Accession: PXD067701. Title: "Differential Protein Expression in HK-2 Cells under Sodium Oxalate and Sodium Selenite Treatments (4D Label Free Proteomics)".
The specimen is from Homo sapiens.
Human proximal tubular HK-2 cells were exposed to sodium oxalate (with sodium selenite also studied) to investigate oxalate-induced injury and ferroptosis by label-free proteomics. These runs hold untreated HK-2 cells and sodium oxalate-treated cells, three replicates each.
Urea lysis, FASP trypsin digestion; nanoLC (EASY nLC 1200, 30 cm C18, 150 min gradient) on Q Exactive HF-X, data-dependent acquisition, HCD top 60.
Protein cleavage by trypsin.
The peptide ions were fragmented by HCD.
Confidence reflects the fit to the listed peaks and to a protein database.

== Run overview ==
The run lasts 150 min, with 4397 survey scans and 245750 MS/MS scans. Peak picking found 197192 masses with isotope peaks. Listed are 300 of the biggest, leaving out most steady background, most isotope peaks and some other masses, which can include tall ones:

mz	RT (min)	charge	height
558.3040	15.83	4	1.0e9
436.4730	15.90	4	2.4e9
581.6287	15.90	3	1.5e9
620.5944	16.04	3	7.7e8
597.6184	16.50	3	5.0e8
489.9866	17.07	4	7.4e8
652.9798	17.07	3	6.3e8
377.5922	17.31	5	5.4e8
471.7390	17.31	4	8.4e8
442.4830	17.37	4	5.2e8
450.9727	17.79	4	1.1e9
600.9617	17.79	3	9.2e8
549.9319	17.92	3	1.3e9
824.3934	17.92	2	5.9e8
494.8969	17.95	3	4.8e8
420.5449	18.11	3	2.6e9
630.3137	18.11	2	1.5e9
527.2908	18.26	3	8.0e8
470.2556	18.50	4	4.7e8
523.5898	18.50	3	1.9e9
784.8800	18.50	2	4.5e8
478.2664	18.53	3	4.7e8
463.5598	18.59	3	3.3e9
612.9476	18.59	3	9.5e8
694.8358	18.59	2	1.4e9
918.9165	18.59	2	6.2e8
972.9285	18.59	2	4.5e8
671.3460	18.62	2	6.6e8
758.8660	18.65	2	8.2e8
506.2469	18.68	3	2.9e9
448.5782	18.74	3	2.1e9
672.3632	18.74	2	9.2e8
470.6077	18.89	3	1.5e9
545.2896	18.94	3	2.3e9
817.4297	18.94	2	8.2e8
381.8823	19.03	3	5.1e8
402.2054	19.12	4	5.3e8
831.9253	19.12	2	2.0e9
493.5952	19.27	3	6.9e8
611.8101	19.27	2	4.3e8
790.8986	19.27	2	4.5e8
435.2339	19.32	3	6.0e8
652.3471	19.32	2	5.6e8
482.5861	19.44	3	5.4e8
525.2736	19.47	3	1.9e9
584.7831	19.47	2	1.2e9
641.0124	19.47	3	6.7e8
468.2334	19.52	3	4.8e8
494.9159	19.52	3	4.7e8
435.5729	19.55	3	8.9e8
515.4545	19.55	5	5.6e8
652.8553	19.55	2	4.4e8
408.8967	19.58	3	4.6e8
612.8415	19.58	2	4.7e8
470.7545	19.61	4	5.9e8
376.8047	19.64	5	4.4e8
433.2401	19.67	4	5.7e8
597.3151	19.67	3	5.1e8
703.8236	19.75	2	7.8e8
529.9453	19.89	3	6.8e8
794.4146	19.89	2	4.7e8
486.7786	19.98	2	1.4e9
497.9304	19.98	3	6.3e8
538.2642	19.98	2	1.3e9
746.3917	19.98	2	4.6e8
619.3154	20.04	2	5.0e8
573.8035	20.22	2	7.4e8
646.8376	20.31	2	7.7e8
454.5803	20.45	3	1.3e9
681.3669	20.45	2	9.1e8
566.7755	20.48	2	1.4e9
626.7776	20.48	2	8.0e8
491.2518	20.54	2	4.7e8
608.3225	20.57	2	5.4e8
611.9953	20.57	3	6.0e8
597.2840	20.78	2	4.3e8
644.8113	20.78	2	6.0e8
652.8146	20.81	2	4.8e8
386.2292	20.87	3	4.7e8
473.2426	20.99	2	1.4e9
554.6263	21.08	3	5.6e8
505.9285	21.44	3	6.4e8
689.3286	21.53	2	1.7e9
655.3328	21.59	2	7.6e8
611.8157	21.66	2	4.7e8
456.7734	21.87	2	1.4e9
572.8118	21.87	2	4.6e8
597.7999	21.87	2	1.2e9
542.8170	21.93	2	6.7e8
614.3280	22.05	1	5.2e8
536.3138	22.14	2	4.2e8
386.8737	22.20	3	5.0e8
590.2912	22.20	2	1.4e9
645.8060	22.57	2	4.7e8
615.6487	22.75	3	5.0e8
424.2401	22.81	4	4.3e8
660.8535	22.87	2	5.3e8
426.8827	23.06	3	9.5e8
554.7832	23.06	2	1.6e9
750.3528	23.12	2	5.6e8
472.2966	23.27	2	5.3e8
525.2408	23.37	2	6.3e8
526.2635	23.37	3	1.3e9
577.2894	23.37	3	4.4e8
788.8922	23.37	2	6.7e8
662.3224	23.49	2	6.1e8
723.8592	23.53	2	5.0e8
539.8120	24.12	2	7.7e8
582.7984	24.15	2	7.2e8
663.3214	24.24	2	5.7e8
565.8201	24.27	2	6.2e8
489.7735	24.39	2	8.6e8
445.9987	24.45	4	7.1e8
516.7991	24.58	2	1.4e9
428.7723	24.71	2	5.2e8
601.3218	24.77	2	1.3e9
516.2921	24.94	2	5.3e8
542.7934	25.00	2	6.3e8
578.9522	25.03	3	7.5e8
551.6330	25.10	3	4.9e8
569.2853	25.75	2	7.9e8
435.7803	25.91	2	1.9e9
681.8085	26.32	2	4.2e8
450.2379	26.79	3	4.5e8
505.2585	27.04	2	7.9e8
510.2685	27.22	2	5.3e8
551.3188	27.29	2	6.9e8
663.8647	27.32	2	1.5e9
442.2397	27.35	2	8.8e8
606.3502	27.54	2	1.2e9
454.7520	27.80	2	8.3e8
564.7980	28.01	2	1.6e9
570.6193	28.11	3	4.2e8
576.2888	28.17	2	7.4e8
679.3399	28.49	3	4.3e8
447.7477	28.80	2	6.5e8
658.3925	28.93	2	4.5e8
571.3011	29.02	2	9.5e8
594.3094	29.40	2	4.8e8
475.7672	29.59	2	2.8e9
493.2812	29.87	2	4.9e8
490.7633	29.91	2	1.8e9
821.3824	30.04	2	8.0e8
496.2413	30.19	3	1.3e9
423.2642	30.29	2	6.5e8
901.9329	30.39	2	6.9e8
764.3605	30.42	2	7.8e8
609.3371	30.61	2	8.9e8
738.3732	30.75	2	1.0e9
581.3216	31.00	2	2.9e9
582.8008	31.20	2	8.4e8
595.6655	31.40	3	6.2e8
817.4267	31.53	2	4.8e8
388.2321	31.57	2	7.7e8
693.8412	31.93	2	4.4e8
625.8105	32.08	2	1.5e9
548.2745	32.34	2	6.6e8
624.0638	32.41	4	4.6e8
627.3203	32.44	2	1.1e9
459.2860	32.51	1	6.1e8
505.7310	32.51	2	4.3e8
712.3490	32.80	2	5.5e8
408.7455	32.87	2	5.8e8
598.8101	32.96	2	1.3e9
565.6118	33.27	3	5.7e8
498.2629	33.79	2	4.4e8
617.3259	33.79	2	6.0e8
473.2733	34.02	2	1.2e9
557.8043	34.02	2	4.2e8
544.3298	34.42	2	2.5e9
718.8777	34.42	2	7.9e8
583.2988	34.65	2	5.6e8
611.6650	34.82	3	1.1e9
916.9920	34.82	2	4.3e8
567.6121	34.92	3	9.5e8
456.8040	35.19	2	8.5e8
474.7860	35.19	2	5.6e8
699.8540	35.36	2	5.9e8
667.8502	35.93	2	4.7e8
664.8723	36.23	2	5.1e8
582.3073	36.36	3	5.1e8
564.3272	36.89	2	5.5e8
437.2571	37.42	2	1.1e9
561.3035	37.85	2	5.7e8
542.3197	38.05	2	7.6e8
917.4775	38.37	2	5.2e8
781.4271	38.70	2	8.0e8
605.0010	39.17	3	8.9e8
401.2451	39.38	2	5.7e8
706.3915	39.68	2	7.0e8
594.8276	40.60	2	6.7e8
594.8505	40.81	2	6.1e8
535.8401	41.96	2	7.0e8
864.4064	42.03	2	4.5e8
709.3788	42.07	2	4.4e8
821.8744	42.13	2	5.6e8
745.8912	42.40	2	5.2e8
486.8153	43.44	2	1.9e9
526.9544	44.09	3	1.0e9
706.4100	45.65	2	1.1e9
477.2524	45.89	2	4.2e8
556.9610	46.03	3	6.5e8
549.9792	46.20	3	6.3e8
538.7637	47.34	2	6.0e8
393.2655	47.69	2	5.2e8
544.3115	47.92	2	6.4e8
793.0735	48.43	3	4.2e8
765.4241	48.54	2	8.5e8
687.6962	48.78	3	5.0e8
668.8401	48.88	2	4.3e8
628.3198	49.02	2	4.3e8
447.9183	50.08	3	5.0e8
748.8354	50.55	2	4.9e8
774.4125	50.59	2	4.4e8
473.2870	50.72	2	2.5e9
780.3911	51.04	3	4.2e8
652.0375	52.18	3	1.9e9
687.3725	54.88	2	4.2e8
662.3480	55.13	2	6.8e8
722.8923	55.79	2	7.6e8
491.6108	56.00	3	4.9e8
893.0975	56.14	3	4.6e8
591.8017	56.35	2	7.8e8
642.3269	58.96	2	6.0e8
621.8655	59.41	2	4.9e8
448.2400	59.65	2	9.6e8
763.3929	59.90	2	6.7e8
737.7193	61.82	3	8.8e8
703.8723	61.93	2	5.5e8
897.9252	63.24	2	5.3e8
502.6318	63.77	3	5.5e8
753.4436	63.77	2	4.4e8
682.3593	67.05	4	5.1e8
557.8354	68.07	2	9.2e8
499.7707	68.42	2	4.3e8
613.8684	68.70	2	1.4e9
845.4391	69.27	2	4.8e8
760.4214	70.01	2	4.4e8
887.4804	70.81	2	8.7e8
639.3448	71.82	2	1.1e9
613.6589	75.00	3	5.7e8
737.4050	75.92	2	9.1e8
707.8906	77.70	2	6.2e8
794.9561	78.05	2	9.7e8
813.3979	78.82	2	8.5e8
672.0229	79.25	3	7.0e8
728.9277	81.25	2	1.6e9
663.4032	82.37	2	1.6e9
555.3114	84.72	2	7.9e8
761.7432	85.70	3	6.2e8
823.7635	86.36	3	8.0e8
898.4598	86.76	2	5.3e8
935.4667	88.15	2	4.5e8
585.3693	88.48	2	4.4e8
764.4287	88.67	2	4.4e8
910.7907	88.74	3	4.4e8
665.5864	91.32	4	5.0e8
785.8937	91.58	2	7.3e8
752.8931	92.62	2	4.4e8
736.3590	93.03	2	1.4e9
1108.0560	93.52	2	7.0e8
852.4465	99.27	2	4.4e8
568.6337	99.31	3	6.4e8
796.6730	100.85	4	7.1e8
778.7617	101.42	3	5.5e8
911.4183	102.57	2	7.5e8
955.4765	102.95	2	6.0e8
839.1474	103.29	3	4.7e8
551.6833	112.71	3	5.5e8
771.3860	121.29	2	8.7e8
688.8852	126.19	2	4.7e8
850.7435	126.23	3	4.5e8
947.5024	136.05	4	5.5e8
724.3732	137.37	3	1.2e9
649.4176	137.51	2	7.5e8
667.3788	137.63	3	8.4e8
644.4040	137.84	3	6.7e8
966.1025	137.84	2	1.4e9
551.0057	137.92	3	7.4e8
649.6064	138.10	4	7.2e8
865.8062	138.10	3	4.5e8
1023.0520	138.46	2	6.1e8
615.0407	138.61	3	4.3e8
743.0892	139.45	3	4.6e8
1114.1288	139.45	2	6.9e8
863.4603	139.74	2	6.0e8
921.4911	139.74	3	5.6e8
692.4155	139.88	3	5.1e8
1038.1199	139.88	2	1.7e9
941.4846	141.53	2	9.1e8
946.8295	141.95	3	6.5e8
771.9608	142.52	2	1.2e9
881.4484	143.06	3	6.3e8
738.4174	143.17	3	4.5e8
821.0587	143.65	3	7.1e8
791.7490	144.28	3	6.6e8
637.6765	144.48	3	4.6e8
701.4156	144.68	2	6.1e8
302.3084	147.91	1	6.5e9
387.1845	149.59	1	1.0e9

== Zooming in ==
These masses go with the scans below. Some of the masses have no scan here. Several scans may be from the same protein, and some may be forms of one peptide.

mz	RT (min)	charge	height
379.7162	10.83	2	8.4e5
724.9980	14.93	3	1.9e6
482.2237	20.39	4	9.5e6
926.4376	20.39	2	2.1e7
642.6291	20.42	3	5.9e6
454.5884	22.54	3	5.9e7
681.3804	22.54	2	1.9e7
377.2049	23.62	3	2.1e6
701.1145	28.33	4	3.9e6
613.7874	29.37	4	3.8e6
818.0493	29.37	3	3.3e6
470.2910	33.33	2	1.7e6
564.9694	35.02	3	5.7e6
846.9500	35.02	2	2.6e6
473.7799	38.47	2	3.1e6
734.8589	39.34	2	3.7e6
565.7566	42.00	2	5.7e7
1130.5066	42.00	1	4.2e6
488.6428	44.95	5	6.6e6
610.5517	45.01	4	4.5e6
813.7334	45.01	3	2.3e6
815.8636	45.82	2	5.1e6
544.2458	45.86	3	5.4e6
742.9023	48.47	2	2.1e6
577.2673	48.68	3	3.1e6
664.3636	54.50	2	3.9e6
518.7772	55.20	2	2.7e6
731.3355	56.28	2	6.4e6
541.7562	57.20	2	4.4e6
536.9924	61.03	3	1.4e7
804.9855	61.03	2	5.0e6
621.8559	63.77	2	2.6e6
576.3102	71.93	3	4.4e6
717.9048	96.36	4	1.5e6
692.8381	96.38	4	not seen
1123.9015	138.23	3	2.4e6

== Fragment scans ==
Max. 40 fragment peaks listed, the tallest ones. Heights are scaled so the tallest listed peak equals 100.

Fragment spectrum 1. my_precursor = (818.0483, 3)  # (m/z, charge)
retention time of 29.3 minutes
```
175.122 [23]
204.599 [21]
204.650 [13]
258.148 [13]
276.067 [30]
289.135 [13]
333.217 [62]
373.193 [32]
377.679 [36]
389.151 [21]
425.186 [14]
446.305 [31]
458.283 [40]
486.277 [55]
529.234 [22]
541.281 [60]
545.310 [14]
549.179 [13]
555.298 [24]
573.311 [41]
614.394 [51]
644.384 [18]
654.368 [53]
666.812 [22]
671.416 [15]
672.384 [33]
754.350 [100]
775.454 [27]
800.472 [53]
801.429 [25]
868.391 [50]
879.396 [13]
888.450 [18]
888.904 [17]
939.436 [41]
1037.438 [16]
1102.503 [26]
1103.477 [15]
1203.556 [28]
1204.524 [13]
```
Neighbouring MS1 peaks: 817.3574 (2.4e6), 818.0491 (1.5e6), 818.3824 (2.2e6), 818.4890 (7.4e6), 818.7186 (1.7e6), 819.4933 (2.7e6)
Match: C[Carbamidomethyl]DLC[Carbamidomethyl]KPGFTGLTYANPQGC[Carbamidomethyl]HR - 0.99
Peak assignments: y1 (175.12), b2 (276.07), y6^2+ (377.68), b3 (389.15), y4 (529.23), b4 (549.18), int. PGFTGL (573.31), b12-18^2+ (666.81), y6 (754.35), y7 (868.39), y8 (939.44), y9 (1102.50), y10 (1203.56)

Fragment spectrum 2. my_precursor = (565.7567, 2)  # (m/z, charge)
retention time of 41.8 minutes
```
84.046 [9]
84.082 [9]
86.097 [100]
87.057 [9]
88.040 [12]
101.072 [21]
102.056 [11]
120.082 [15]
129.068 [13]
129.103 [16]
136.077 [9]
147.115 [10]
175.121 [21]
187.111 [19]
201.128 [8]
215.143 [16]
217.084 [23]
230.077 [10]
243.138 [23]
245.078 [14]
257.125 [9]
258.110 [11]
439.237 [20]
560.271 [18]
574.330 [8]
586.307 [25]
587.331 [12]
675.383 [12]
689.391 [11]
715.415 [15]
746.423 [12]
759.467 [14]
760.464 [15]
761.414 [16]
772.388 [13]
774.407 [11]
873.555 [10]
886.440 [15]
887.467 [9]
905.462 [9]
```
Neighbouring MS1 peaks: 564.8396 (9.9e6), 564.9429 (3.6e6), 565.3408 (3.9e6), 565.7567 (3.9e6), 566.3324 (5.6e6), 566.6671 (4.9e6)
Match: DENWFYTR - 0.99
Peak assignments: imm. E-18 (84.05), imm. N (87.06), a1 (88.04), imm. E (102.06), imm. F (120.08), imm. Y (136.08), y1 (175.12), a2 (217.08), b2 (245.08), y3 (439.24), y4 (586.31), y5 (772.39), y6 (886.44)

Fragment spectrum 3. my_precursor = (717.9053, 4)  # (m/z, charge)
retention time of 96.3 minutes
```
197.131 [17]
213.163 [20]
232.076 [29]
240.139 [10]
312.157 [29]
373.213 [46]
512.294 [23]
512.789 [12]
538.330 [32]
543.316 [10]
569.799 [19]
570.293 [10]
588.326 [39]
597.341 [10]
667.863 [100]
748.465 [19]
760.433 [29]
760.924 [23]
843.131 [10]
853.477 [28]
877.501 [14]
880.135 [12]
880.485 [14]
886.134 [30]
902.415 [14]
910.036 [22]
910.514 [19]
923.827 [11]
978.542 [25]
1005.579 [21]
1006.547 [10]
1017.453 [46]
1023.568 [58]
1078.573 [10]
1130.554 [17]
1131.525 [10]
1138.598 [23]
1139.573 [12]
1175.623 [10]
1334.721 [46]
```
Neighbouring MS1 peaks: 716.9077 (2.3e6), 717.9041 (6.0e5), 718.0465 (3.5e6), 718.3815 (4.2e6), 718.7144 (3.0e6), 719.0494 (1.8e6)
Match: VLEEELTVHLSVPGDTILINNRPGPR - 0.60
Peak assignments: b2 (213.16), y14^2+ (760.43), y23^3+ (843.13), y16^2+ (853.48), y24^3+ (886.13), y17^2+ (910.04), y25^3+ (923.83), y18^2+ (978.54), b20-17^2+ (1078.57)

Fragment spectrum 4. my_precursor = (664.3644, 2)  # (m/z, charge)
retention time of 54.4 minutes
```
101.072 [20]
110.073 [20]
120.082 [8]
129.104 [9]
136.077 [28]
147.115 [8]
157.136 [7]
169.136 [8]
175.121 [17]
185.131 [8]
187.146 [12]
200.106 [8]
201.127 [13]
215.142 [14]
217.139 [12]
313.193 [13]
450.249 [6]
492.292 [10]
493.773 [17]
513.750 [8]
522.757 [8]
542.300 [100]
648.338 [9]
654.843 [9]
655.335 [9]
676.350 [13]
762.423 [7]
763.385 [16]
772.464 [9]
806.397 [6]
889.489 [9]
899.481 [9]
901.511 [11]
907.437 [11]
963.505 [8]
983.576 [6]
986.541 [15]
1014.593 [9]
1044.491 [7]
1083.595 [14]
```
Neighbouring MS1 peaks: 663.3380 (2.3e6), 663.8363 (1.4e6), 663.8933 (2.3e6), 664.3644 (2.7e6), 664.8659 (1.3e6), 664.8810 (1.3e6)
Match: IMPPSALDQLSR - 0.80
Peak assignments: imm. Q (101.07), y1 (175.12), a2 (217.14), y9^2+ (493.77), y10^2+ (542.30), y8 (889.49), y9 (986.54), y10 (1083.60)

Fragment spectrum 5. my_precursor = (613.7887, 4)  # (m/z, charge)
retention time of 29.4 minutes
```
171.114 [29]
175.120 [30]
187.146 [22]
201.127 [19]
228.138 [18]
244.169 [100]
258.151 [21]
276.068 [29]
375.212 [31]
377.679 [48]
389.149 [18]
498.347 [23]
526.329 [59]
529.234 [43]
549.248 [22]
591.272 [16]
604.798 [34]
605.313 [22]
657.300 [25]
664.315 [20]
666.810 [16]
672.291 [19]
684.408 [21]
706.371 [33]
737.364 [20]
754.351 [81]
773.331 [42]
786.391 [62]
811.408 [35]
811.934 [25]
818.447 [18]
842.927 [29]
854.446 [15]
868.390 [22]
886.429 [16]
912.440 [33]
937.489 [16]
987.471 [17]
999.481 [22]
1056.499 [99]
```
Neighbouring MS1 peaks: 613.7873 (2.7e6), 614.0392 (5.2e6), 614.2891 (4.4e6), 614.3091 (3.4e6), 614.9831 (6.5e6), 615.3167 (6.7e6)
Same neutral mass as scan 1, in a different charge state and at about the same time. Shared peaks include scan 1's b2, b3, y1, y4, y6, y6^2+ and y7.
Match: C[Carbamidomethyl]DLC[Carbamidomethyl]KPGFTGLTYANPQGC[Carbamidomethyl]HR - 0.90
Peak assignments: y1 (175.12), b2 (276.07), y6^2+ (377.68), b3 (389.15), y4 (529.23), y5 (657.30), b12-18^2+ (666.81), y6 (754.35), y7 (868.39)

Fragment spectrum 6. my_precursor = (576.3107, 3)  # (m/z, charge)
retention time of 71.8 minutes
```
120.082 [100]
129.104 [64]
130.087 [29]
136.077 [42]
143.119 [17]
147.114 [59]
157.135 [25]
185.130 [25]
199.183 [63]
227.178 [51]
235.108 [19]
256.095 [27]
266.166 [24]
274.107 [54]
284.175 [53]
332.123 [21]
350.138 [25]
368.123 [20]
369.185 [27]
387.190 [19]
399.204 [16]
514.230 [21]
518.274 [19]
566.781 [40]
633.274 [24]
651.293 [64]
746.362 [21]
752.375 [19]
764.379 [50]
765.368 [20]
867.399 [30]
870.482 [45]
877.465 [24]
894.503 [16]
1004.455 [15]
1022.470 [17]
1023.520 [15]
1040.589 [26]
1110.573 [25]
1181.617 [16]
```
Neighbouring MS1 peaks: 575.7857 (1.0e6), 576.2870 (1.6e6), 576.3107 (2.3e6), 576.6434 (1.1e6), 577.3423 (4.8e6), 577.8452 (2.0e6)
Match: IAVDFASEDIYDKIK - 0.90
Peak assignments: imm. F (120.08), y1-18 (129.10), y1-17 (130.09), imm. Y (136.08), y1 (147.11), a2 (157.14), b2 (185.13), y7 (894.50), y9 (1110.57), y10 (1181.62)

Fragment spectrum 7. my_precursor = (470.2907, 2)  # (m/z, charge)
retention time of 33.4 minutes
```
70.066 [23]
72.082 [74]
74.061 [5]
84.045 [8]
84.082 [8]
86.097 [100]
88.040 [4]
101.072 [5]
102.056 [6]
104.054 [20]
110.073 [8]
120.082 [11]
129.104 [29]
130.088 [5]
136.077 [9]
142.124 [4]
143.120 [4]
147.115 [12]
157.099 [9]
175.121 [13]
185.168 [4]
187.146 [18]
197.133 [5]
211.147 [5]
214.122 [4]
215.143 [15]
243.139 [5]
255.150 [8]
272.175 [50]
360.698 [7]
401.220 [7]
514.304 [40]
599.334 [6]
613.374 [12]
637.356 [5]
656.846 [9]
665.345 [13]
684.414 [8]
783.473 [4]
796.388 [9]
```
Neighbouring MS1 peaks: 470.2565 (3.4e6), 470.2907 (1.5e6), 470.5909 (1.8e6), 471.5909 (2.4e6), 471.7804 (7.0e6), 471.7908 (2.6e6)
Match: GVVGLPNVGK - 0.99
Peak assignments: imm. P (70.07), imm. V (72.08), imm. K-17 (84.08), imm. L/I (86.10), a2 (129.10), y1-17 (130.09), y1 (147.12), b2 (157.10), int. LP (211.15), int. NV (214.12), y5 (514.30), y7 (684.41), y8 (783.47)

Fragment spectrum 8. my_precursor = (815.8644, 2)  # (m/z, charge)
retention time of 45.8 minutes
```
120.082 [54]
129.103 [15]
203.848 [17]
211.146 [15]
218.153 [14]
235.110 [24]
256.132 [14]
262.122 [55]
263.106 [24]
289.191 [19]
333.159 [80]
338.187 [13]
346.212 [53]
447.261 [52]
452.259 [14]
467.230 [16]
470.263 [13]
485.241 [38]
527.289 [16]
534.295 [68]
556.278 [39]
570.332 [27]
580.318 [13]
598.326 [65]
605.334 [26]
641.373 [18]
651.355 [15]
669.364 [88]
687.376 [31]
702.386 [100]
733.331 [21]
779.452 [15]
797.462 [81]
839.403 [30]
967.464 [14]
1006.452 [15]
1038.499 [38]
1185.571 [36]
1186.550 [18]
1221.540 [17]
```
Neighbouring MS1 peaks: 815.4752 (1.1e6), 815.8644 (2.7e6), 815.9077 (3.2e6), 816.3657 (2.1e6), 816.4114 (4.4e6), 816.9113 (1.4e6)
Match: DFFSQC[Carbamidomethyl]LHEEYR - 0.85
Peak assignments: imm. F (120.08), a2 (235.11), b2 (263.11), y2 (338.19), y3 (467.23), y5 (733.33), y7 (1006.45), y9 (1221.54)

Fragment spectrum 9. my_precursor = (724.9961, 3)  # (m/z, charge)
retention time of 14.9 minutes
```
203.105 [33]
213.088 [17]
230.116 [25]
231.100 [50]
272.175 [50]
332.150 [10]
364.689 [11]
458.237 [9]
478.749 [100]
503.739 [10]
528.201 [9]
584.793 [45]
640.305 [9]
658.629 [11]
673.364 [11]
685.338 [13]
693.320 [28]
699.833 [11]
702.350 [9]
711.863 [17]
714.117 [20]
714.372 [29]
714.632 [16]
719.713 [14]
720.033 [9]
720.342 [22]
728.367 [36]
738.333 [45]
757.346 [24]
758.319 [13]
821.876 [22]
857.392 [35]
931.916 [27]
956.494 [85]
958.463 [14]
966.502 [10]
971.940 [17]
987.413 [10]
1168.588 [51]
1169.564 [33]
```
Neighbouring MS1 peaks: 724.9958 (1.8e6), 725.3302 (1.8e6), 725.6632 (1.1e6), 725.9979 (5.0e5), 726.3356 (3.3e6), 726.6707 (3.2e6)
Match: TETQAEDTEPDPGESKGEPR - 0.90
Peak assignments: a2 (203.11), b2-18 (213.09), int. TQ (230.12), b2 (231.10), y2 (272.18), b3 (332.15), y4 (458.24), y9^2+ (478.75), y11^2+ (584.79), y12-18^2+ (640.31), y6 (673.36), y13^2+ (699.83), y14^2+ (757.35), y15^2+ (821.88), y16^2+ (857.39), y9 (956.49), y18^2+ (971.94), b9-18 (987.41), y11 (1168.59)

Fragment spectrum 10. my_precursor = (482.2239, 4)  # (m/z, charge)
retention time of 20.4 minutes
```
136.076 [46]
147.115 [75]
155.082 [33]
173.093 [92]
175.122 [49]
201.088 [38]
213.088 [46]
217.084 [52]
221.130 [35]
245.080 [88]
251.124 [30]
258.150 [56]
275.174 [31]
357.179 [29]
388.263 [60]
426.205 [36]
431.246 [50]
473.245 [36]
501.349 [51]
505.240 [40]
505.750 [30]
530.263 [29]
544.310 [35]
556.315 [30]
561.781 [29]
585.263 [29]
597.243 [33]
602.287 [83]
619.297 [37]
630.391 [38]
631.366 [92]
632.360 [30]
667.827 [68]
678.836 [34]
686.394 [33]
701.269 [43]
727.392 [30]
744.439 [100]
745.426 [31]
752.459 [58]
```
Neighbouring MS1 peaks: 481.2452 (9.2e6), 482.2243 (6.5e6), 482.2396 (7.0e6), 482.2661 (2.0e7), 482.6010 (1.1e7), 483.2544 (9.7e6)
Match: AEDEFPDLSAHNNHMAK - 0.90
Peak assignments: y1 (147.12), a2 (173.09), b2 (201.09), y7^2+ (426.21), int. FPDL (473.25), y9^2+ (505.24), y10^2+ (561.78), y11^2+ (619.30), y12^2+ (667.83)

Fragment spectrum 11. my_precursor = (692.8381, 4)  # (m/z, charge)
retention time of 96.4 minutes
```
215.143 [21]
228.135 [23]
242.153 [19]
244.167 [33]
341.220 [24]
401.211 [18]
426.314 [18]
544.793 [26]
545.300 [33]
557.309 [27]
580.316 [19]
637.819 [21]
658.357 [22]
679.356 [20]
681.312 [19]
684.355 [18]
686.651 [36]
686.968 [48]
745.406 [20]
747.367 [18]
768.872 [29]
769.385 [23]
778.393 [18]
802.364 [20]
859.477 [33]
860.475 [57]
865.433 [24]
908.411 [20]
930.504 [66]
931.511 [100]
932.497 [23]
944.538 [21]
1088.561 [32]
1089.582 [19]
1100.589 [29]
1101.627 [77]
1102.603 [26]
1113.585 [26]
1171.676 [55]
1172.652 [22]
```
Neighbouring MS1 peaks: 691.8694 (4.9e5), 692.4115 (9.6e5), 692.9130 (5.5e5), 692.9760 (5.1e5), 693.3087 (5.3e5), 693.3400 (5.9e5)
Match: AVSIIEC[Carbamidomethyl]DMNVDFDAPLGYKEPER - 0.90
Peak assignments: y3 (401.21), y9^2+ (544.79), y9^2+ M+1 (545.30), y10^2+ (580.32), y11^2+ (637.82), y5 (658.36), y13^2+ (768.87), y9 (1088.56)

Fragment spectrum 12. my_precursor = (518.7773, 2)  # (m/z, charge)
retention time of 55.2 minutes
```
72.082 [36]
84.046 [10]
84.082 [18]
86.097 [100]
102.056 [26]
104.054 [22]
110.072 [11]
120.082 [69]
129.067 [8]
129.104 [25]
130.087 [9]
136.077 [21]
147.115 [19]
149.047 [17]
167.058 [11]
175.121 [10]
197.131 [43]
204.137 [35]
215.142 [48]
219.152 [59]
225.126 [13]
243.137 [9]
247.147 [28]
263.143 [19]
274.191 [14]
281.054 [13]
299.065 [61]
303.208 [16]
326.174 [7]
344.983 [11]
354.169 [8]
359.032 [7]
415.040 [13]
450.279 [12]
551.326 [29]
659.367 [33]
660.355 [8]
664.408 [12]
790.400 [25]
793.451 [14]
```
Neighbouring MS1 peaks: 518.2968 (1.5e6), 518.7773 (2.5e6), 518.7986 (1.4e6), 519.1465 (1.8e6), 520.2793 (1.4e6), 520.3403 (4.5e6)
Match: FVMPNGMLK - 0.45
Peak assignments: imm. V (72.08), imm. K-17 (84.08), imm. L/I (86.10), imm. M (104.05), imm. F (120.08), y1-18 (129.10), y1-17 (130.09), y1 (147.12), a2 (219.15), b2 (247.15), y6 (659.37), y7 (790.40)

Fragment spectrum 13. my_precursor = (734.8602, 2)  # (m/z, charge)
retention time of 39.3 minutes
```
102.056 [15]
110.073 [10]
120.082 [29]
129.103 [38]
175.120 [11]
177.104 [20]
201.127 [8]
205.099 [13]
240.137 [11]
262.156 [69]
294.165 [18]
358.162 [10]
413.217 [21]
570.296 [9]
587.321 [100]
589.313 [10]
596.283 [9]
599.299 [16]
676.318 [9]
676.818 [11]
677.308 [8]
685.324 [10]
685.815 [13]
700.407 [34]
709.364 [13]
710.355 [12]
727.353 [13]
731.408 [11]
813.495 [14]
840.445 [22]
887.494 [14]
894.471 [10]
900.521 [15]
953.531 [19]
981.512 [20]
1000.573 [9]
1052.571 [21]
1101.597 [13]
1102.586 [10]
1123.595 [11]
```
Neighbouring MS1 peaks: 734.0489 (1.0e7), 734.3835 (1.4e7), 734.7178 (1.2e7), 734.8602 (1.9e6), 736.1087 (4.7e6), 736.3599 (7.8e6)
Match: ESEAASYLDQISR - 0.99
Peak assignments: a1 (102.06), y1 (175.12), y2 (262.16), y6 (731.41), y7 (894.47), y8 (981.51), y10 (1123.60)

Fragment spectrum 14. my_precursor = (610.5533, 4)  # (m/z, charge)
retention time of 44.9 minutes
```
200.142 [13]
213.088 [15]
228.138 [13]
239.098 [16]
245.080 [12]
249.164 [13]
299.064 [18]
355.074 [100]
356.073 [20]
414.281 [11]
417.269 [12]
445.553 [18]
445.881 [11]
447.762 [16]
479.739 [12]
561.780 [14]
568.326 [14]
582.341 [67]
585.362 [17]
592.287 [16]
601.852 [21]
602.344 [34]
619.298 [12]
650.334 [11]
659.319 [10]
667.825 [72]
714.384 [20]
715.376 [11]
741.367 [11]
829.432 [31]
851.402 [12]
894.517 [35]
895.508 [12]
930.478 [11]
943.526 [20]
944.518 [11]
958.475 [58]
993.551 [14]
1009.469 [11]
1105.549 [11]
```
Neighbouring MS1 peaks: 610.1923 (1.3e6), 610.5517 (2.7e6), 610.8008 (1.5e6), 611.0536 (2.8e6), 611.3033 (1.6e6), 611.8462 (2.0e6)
Relative to scan 10, this peptide measures about 513.32 Da heavier. Shared peaks include scan 10's y10^2+, y11^2+ and y12^2+.
Match: LRFPAEDEFPDLSAHNNHMAK - 0.99
Peak assignments: y2-18 (200.14), b3 (417.27), y12^3+ (445.55), b8^2+ (479.74), y10^2+ (561.78), b5-17 (568.33), b5 (585.36), y11^2+ (619.30), b11^2+ (659.32), y12^2+ (667.83), y13^2+ (741.37), b7 (829.43), y7 (851.40), a8 (930.48), b8 (958.48), y9 (1009.47), b9 (1105.55)

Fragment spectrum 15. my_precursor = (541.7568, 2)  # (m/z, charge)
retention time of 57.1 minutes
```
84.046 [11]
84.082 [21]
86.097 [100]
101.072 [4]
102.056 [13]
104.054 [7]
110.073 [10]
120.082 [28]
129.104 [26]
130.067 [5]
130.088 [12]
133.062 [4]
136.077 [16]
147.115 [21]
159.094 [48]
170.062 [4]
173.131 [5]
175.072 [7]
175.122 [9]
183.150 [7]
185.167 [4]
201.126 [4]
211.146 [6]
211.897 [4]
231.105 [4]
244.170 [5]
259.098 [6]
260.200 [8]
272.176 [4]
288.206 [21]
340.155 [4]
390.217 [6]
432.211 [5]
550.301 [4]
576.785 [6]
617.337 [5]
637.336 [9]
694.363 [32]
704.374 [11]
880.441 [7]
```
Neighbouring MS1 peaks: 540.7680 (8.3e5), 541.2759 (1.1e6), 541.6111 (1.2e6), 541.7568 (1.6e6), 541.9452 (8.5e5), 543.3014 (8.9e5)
Match: DSWGSFDLR - 0.99
Peak assignments: imm. L/I (86.10), imm. F (120.08), imm. W (159.09), a2 (175.07), y1 (175.12), y2 (288.21), y7-17^2+ (432.21), y4 (550.30), y5 (637.34), y6 (694.36), y7 (880.44)

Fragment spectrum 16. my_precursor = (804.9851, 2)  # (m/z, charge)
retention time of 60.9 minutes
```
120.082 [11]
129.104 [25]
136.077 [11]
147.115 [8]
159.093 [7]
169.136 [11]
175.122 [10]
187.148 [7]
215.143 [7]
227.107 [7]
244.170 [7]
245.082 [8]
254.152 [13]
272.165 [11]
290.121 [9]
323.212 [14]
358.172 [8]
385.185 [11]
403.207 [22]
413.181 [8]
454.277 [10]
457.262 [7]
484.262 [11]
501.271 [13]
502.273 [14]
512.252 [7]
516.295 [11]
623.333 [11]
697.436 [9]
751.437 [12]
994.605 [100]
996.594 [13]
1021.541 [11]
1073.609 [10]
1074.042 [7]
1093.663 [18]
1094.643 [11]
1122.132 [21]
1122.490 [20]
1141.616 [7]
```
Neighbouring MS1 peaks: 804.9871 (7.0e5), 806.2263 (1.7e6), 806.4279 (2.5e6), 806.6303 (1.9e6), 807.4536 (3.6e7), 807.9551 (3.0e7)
Match: LSAMLVPVTPEVKPK - 0.99
Peak assignments: y1-18 (129.10), y1 (147.12), y2 (244.17), b3-18 (254.15), b3 (272.17), int. SAM (290.12), b4 (403.21), b5 (516.30), y6 (697.44), y9 (994.61)

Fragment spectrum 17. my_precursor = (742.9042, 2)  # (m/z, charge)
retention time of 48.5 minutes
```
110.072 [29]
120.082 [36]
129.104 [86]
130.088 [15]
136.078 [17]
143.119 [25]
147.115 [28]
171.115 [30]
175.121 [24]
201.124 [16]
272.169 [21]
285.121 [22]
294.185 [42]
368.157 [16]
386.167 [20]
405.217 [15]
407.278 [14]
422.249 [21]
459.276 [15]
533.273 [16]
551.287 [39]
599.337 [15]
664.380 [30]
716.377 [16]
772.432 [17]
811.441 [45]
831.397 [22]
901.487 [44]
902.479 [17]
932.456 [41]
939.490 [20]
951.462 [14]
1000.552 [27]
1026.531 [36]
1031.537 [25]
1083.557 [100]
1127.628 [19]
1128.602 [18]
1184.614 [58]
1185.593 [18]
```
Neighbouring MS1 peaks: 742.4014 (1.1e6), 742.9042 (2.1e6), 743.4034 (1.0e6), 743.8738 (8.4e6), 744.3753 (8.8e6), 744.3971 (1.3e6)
Match: AVEGQVEDVVGNLR - 0.90
Peak assignments: a2 (143.12), b2 (171.12), y1 (175.12), a3 (272.17), y4 (459.28), y7 (772.43), y8 (901.49), y9 (1000.55), b10 (1026.53), b11 (1083.56), y10 (1128.60)

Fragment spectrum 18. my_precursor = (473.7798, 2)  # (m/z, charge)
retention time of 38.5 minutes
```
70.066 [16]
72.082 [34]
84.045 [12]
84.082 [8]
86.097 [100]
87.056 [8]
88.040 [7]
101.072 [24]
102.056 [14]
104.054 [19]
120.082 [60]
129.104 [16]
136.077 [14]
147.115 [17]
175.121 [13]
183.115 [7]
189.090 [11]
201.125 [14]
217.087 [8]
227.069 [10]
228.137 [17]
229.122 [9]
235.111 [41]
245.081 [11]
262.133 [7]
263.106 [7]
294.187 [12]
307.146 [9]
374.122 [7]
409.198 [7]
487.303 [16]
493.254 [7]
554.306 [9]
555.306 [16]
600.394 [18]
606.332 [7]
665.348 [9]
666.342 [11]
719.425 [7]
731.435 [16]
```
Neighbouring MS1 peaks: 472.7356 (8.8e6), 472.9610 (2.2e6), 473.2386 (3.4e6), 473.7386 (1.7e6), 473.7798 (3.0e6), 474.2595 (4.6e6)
Match: INILSVC[Carbamidomethyl]K - 0.80
Peak assignments: imm. V (72.08), imm. K-17 (84.08), imm. L/I (86.10), imm. N (87.06), y1-18 (129.10), y1 (147.12), b2 (228.14), y2 (307.15), y4 (493.25), y5 (606.33), y6 (719.43)

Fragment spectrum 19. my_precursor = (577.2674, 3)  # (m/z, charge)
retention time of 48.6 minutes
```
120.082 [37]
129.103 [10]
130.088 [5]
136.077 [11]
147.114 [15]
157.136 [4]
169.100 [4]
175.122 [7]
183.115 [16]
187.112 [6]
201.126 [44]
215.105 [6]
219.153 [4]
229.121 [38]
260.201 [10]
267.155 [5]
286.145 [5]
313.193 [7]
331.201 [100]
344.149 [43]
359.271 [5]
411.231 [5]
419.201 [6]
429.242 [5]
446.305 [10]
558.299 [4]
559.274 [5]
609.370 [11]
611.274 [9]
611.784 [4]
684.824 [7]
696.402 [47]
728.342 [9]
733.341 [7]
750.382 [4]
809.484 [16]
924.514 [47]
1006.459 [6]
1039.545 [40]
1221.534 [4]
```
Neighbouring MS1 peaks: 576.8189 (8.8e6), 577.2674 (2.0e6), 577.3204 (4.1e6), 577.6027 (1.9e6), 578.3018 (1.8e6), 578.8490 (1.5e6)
Against scan 8, this peptide measures about 99.07 Da heavier. The peaks in common include scan 8's y5, y7 and y9.
Match: VDFFSQC[Carbamidomethyl]LHEEYR - 0.50
Peak assignments: imm. F (120.08), imm. Y (136.08), y1 (175.12), a2 (187.11), b2 (215.11), y9^2+ (611.27), y10^2+ (684.82), y5 (733.34), y7 (1006.46), y9 (1221.53)

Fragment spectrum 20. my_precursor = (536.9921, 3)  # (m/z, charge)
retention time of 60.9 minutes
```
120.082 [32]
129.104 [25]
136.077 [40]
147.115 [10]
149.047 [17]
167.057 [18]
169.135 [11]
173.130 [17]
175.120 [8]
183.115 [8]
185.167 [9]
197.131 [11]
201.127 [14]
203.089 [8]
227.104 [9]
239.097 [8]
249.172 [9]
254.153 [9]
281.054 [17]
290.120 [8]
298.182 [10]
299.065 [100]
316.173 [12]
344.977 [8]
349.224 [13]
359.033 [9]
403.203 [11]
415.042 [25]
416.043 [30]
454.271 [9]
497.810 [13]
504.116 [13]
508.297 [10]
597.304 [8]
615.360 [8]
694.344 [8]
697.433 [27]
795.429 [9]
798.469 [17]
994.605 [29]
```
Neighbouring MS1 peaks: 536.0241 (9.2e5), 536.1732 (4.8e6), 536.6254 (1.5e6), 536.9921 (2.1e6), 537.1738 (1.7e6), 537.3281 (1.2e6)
Same neutral mass as scan 16, at another charge and at about the same time. Recurring here: scan 16's b4, y1, y6 and y9.
Match: LSAMLVPVTPEVKPK - 0.90
Peak assignments: y1-18 (129.10), y1 (147.12), a2 (173.13), b2-18 (183.12), b2 (201.13), b3-18 (254.15), int. SAM (290.12), int. PVT (298.18), int. AML (316.17), y6^2+ (349.22), b4 (403.20), int. PEVK (454.27), y9^2+ (497.81), b6 (615.36), y6 (697.43), y7 (798.47), y9 (994.61)

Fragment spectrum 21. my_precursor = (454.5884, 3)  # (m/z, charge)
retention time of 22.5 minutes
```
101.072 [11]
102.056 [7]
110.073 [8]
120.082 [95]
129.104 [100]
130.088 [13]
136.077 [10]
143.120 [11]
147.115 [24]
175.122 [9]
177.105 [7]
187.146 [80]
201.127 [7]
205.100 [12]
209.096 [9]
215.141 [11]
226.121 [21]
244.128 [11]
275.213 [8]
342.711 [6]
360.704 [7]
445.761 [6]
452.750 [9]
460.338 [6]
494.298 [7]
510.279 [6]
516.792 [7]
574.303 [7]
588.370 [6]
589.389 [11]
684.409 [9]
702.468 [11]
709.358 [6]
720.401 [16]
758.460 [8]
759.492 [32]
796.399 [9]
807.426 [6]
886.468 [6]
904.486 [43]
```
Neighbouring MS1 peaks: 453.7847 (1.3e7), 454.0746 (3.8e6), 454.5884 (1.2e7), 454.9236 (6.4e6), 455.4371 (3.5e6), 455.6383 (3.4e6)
Match: TLDKPSPETFVK - 0.99
Peak assignments: imm. E (102.06), imm. F (120.08), y1-18 (129.10), y1-17 (130.09), y1 (147.12), a2 (187.15), b2 (215.14), y6^2+ (360.70), y8^2+ (452.75), y4 (494.30), y9^2+ (516.79), y10^2+ (574.30), y6 (720.40), y7 (807.43), y8-18 (886.47), y8 (904.49)

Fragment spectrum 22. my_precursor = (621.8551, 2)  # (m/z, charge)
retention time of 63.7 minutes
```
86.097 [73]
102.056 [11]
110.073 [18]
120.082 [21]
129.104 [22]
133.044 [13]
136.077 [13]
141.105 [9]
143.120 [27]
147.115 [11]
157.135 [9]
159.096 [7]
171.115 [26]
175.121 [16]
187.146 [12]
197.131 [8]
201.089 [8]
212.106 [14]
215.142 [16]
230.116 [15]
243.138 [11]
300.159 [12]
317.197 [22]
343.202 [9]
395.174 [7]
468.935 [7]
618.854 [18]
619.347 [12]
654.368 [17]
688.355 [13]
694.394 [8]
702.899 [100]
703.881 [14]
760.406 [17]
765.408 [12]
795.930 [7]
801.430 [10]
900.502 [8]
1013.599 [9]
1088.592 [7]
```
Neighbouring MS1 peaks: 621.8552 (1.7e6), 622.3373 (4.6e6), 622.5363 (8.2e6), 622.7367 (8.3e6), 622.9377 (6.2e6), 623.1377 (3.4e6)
Match: TQLVLPGMVER - 0.99
Peak assignments: imm. L/I (86.10), imm. E (102.06), y1 (175.12), b2-18 (212.11), b2 (230.12), b3 (343.20), y6 (688.36), y7 (801.43), y8 (900.50), y9 (1013.60)

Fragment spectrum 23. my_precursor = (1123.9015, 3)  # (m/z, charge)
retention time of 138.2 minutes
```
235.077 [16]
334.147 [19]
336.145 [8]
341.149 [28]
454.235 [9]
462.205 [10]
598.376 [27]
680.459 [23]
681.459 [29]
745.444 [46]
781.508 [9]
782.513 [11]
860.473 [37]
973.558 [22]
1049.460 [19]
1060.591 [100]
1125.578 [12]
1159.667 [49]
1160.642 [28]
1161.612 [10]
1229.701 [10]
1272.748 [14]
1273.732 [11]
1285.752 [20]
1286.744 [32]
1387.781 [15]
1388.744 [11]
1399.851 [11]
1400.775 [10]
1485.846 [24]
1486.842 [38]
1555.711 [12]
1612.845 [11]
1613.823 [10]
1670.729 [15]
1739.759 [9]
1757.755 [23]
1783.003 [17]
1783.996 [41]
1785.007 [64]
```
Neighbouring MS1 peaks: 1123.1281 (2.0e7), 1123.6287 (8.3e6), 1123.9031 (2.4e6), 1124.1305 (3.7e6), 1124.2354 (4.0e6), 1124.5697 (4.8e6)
Match: LGEGQFGEVHLC[Carbamidomethyl]EVDSPQDLVSLDFPLNVR - 0.90
Peak assignments: int. PQD (341.15), int. PQDL (454.24), int. EGQF (462.21), y5 (598.38), y6 (745.44), y7 (860.47), y8 (973.56), b19^2+ (1049.46), y9 (1060.59), y10 (1159.67), y11 (1272.75), y12 (1387.78), b14 (1555.71), y14 (1612.85), b15 (1670.73), b16-18 (1739.76), b16 (1757.76)

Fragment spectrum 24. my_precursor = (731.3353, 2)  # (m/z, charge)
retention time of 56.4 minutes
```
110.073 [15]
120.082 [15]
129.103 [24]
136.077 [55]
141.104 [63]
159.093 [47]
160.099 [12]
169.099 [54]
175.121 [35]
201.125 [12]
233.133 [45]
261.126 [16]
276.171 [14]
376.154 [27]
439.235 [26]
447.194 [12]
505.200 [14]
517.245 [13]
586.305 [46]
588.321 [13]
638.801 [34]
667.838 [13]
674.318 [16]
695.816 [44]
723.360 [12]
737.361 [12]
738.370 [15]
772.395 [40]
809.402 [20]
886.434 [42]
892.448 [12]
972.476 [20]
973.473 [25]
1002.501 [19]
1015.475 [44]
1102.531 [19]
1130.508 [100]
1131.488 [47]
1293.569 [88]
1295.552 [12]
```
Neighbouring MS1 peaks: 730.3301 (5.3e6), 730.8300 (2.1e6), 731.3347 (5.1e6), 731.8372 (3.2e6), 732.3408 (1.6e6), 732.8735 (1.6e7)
Compared with scan 2, the neutral mass is about 331.16 Da heavier. Shared peaks include scan 2's y1, y3, y4, y5 and y6.
Match: APYDENWFYTR - 0.99
Peak assignments: imm. F (120.08), imm. Y (136.08), a2 (141.10), imm. W (159.09), b2 (169.10), y1 (175.12), int. PY-28 (233.13), int. PY (261.13), y2 (276.17), int. PYD (376.15), y3 (439.24), b4 (447.19), int. PYDE (505.20), y4 (586.31), y10^2+ (695.82), y5 (772.40), y6 (886.43), y7 (1015.48), y8 (1130.51), y9 (1293.57)

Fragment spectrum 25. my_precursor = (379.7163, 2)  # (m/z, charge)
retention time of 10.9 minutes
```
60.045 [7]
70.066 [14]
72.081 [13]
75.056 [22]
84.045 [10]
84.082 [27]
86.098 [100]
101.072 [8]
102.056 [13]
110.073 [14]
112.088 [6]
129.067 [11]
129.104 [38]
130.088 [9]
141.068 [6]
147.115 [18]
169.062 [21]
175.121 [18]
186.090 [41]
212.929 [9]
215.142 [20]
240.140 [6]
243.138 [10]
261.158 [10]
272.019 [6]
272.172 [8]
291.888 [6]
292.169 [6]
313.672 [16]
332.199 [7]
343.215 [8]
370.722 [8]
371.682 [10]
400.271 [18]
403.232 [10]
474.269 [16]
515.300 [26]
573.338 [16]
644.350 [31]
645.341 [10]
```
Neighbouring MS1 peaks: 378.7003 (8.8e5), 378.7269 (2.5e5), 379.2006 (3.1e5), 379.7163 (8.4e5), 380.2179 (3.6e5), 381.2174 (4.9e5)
Match: GQVAAANK - 0.99
Peak assignments: imm. V (72.08), imm. Q-17 (84.05), imm. K-17 (84.08), imm. Q (101.07), y1-18 (129.10), y1-17 (130.09), y1 (147.12), b2-17 (169.06), b2 (186.09), y2 (261.16), y3 (332.20), y4 (403.23), y5 (474.27), y6 (573.34)

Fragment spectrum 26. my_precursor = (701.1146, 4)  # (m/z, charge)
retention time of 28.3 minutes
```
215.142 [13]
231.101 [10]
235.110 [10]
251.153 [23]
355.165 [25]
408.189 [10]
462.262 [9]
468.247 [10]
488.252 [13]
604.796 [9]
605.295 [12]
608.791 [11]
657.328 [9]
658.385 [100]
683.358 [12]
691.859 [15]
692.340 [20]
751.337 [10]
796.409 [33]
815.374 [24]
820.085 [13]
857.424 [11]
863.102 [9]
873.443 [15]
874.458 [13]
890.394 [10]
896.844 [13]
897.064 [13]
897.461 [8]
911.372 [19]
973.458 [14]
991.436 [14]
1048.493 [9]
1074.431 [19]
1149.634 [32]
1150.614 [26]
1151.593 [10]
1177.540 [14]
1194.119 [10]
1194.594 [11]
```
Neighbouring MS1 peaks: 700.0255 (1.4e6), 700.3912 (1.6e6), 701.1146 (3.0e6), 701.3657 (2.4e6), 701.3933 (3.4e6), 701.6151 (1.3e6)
Match: ITEAPASEKEIVEVKEENIEDATEK - 0.90
Peak assignments: b2 (215.14), y21^3+ (796.41), y22^3+ (820.09), y23^3+ (863.10), y9 (1048.49), y10 (1177.54), y21^2+ (1194.12)

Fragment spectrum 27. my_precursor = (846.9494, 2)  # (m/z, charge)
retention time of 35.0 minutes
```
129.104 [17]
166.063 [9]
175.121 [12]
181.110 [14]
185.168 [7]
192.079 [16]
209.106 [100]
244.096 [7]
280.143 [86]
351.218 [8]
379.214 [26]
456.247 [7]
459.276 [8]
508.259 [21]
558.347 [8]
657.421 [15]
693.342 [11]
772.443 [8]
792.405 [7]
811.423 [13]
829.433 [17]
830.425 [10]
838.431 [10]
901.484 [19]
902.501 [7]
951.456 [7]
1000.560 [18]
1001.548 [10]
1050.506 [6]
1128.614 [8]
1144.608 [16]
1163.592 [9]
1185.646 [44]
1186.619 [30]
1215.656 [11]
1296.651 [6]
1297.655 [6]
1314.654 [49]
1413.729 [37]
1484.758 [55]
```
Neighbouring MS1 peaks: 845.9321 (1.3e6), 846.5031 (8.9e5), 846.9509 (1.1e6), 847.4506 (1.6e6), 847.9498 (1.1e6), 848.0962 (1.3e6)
Against scan 17, the neutral mass is about 208.09 Da heavier. The peaks in common include scan 17's y1, y4, y7, y8, y9 and y10. Moved by the same mass: that scan's b2 to 379.21 (b4 here).
Match: AHAVEGQVEDVVGNLR - 0.99
Peak assignments: y1 (175.12), a2 (181.11), b2 (209.11), b3 (280.14), a4 (351.22), b4 (379.21), y4 (459.28), b5 (508.26), y5 (558.35), y6 (657.42), b7 (693.34), y7 (772.44), b8 (792.41), y15^2+ (811.42), parent-17^2+ (838.43), y8 (901.48), y9 (1000.56), y10 (1128.61), y11 (1185.65), y12-18 (1296.65), y12-17 (1297.66), y12 (1314.65), y13 (1413.73), y14 (1484.76)

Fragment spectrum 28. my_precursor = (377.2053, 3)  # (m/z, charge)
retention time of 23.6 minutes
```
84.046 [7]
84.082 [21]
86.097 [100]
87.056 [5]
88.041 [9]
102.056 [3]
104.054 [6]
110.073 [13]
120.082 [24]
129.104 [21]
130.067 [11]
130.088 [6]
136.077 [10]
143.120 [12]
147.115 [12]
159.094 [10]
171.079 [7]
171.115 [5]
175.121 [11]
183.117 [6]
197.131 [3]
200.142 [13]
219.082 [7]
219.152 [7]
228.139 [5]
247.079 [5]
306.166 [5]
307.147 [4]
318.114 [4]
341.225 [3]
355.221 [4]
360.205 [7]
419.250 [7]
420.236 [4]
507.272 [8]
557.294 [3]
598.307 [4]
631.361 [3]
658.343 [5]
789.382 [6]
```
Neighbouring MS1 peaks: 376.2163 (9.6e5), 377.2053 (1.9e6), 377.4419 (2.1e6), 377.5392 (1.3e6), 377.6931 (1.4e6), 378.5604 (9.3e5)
Match: INLMTHIC[Carbamidomethyl]K - 0.98
Peak assignments: imm. K-17 (84.08), imm. L/I (86.10), imm. N (87.06), imm. M (104.05), imm. H (110.07), y1-18 (129.10), y1-17 (130.09), y1 (147.12), a2 (200.14), b2 (228.14), y2 (307.15), b3 (341.23), y3 (420.24), y4 (557.29), y5 (658.34), y6 (789.38)

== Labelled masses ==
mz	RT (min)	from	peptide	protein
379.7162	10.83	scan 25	GQVAAANK	RPS19
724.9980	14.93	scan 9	TETQAEDTEPDPGESKGEPR	CREBBP
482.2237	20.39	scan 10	AEDEFPDLSAHNNHMAK	CKB
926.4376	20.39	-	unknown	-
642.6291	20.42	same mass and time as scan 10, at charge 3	AEDEFPDLSAHNNHMAK	CKB
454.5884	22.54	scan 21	TLDKPSPETFVK	HSD17B12
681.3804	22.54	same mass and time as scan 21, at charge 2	TLDKPSPETFVK	HSD17B12
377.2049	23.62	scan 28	INLMTHIC[Carbamidomethyl]K	ATP6V1H
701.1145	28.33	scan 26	ITEAPASEKEIVEVKEENIEDATEK	HMGN5
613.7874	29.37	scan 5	C[Carbamidomethyl]DLC[Carbamidomethyl]KPGFTGLTYANPQGC[Carbamidomethyl]HR	LAMB3
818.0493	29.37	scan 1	C[Carbamidomethyl]DLC[Carbamidomethyl]KPGFTGLTYANPQGC[Carbamidomethyl]HR	LAMB3
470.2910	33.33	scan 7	GVVGLPNVGK	GNL3L
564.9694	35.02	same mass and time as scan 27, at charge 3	AHAVEGQVEDVVGNLR	LAMB3
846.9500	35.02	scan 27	AHAVEGQVEDVVGNLR	LAMB3
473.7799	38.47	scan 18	INILSVC[Carbamidomethyl]K (uncertain)	HSD17B12, if the peptide is right
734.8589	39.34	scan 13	ESEAASYLDQISR	PSME3
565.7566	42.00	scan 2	DENWFYTR	RPS19
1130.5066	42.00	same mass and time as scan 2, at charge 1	DENWFYTR	RPS19
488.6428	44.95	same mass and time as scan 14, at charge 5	LRFPAEDEFPDLSAHNNHMAK	CKB
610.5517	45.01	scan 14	LRFPAEDEFPDLSAHNNHMAK	CKB
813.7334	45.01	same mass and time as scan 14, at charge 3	LRFPAEDEFPDLSAHNNHMAK	CKB
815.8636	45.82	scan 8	DFFSQC[Carbamidomethyl]LHEEYR	HSD17B12
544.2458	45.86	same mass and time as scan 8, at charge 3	DFFSQC[Carbamidomethyl]LHEEYR	HSD17B12
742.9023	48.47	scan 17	AVEGQVEDVVGNLR	LAMB3
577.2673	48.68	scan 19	VDFFSQC[Carbamidomethyl]LHEEYR (uncertain)	HSD17B12, if the peptide is right
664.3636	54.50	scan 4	IMPPSALDQLSR (uncertain)	UFD1, if the peptide is right
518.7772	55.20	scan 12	FVMPNGMLK (only a guess)	PSME3, if the peptide is right
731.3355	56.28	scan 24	APYDENWFYTR	RPS19
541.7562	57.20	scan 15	DSWGSFDLR	NUFIP2
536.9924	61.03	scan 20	LSAMLVPVTPEVKPK	HMGN5
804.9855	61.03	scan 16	LSAMLVPVTPEVKPK	HMGN5
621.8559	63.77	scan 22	TQLVLPGMVER	HSD17B12
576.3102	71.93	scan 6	IAVDFASEDIYDKIK	HSD17B12
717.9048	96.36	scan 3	VLEEELTVHLSVPGDTILINNRPGPR (uncertain)	DDR1, if the peptide is right
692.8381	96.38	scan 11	AVSIIEC[Carbamidomethyl]DMNVDFDAPLGYKEPER	UFD1
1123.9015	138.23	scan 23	LGEGQFGEVHLC[Carbamidomethyl]EVDSPQDLVSLDFPLNVR	DDR1

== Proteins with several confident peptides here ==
- Scans 1, 5, 17 and 27: 3 peptides of Laminin subunit beta-3 (LAMB3, Q13751). These scans cover residues 410-430 and 973-988 of its 1172 residues.
- Scans 2, 24 and 25: 3 peptides of Small ribosomal subunit protein eS19 (RPS19, P39019). These scans cover residues 46-56 and 136-143 of its 145 residues.
- Scans 6, 8, 21 and 22: 4 peptides of Very-long-chain 3-oxoacyl-CoA reductase (HSD17B12, Q53GQ0). These scans cover residues 105-119, 169-179, 210-221 and 246-257 of its 312 residues. Scans 18 and 19 may belong here too.
- Scans 10 and 14: 2 peptides of Creatine kinase B-type (CKB, P12277). These scans cover residues 12-32 of its 381 residues.
- Scans 16, 20 and 26: 2 peptides of High mobility group nucleosome-binding domain-containing protein 5 (HMGN5, P82970). These scans cover residues 23-37 and 87-111 of its 282 residues.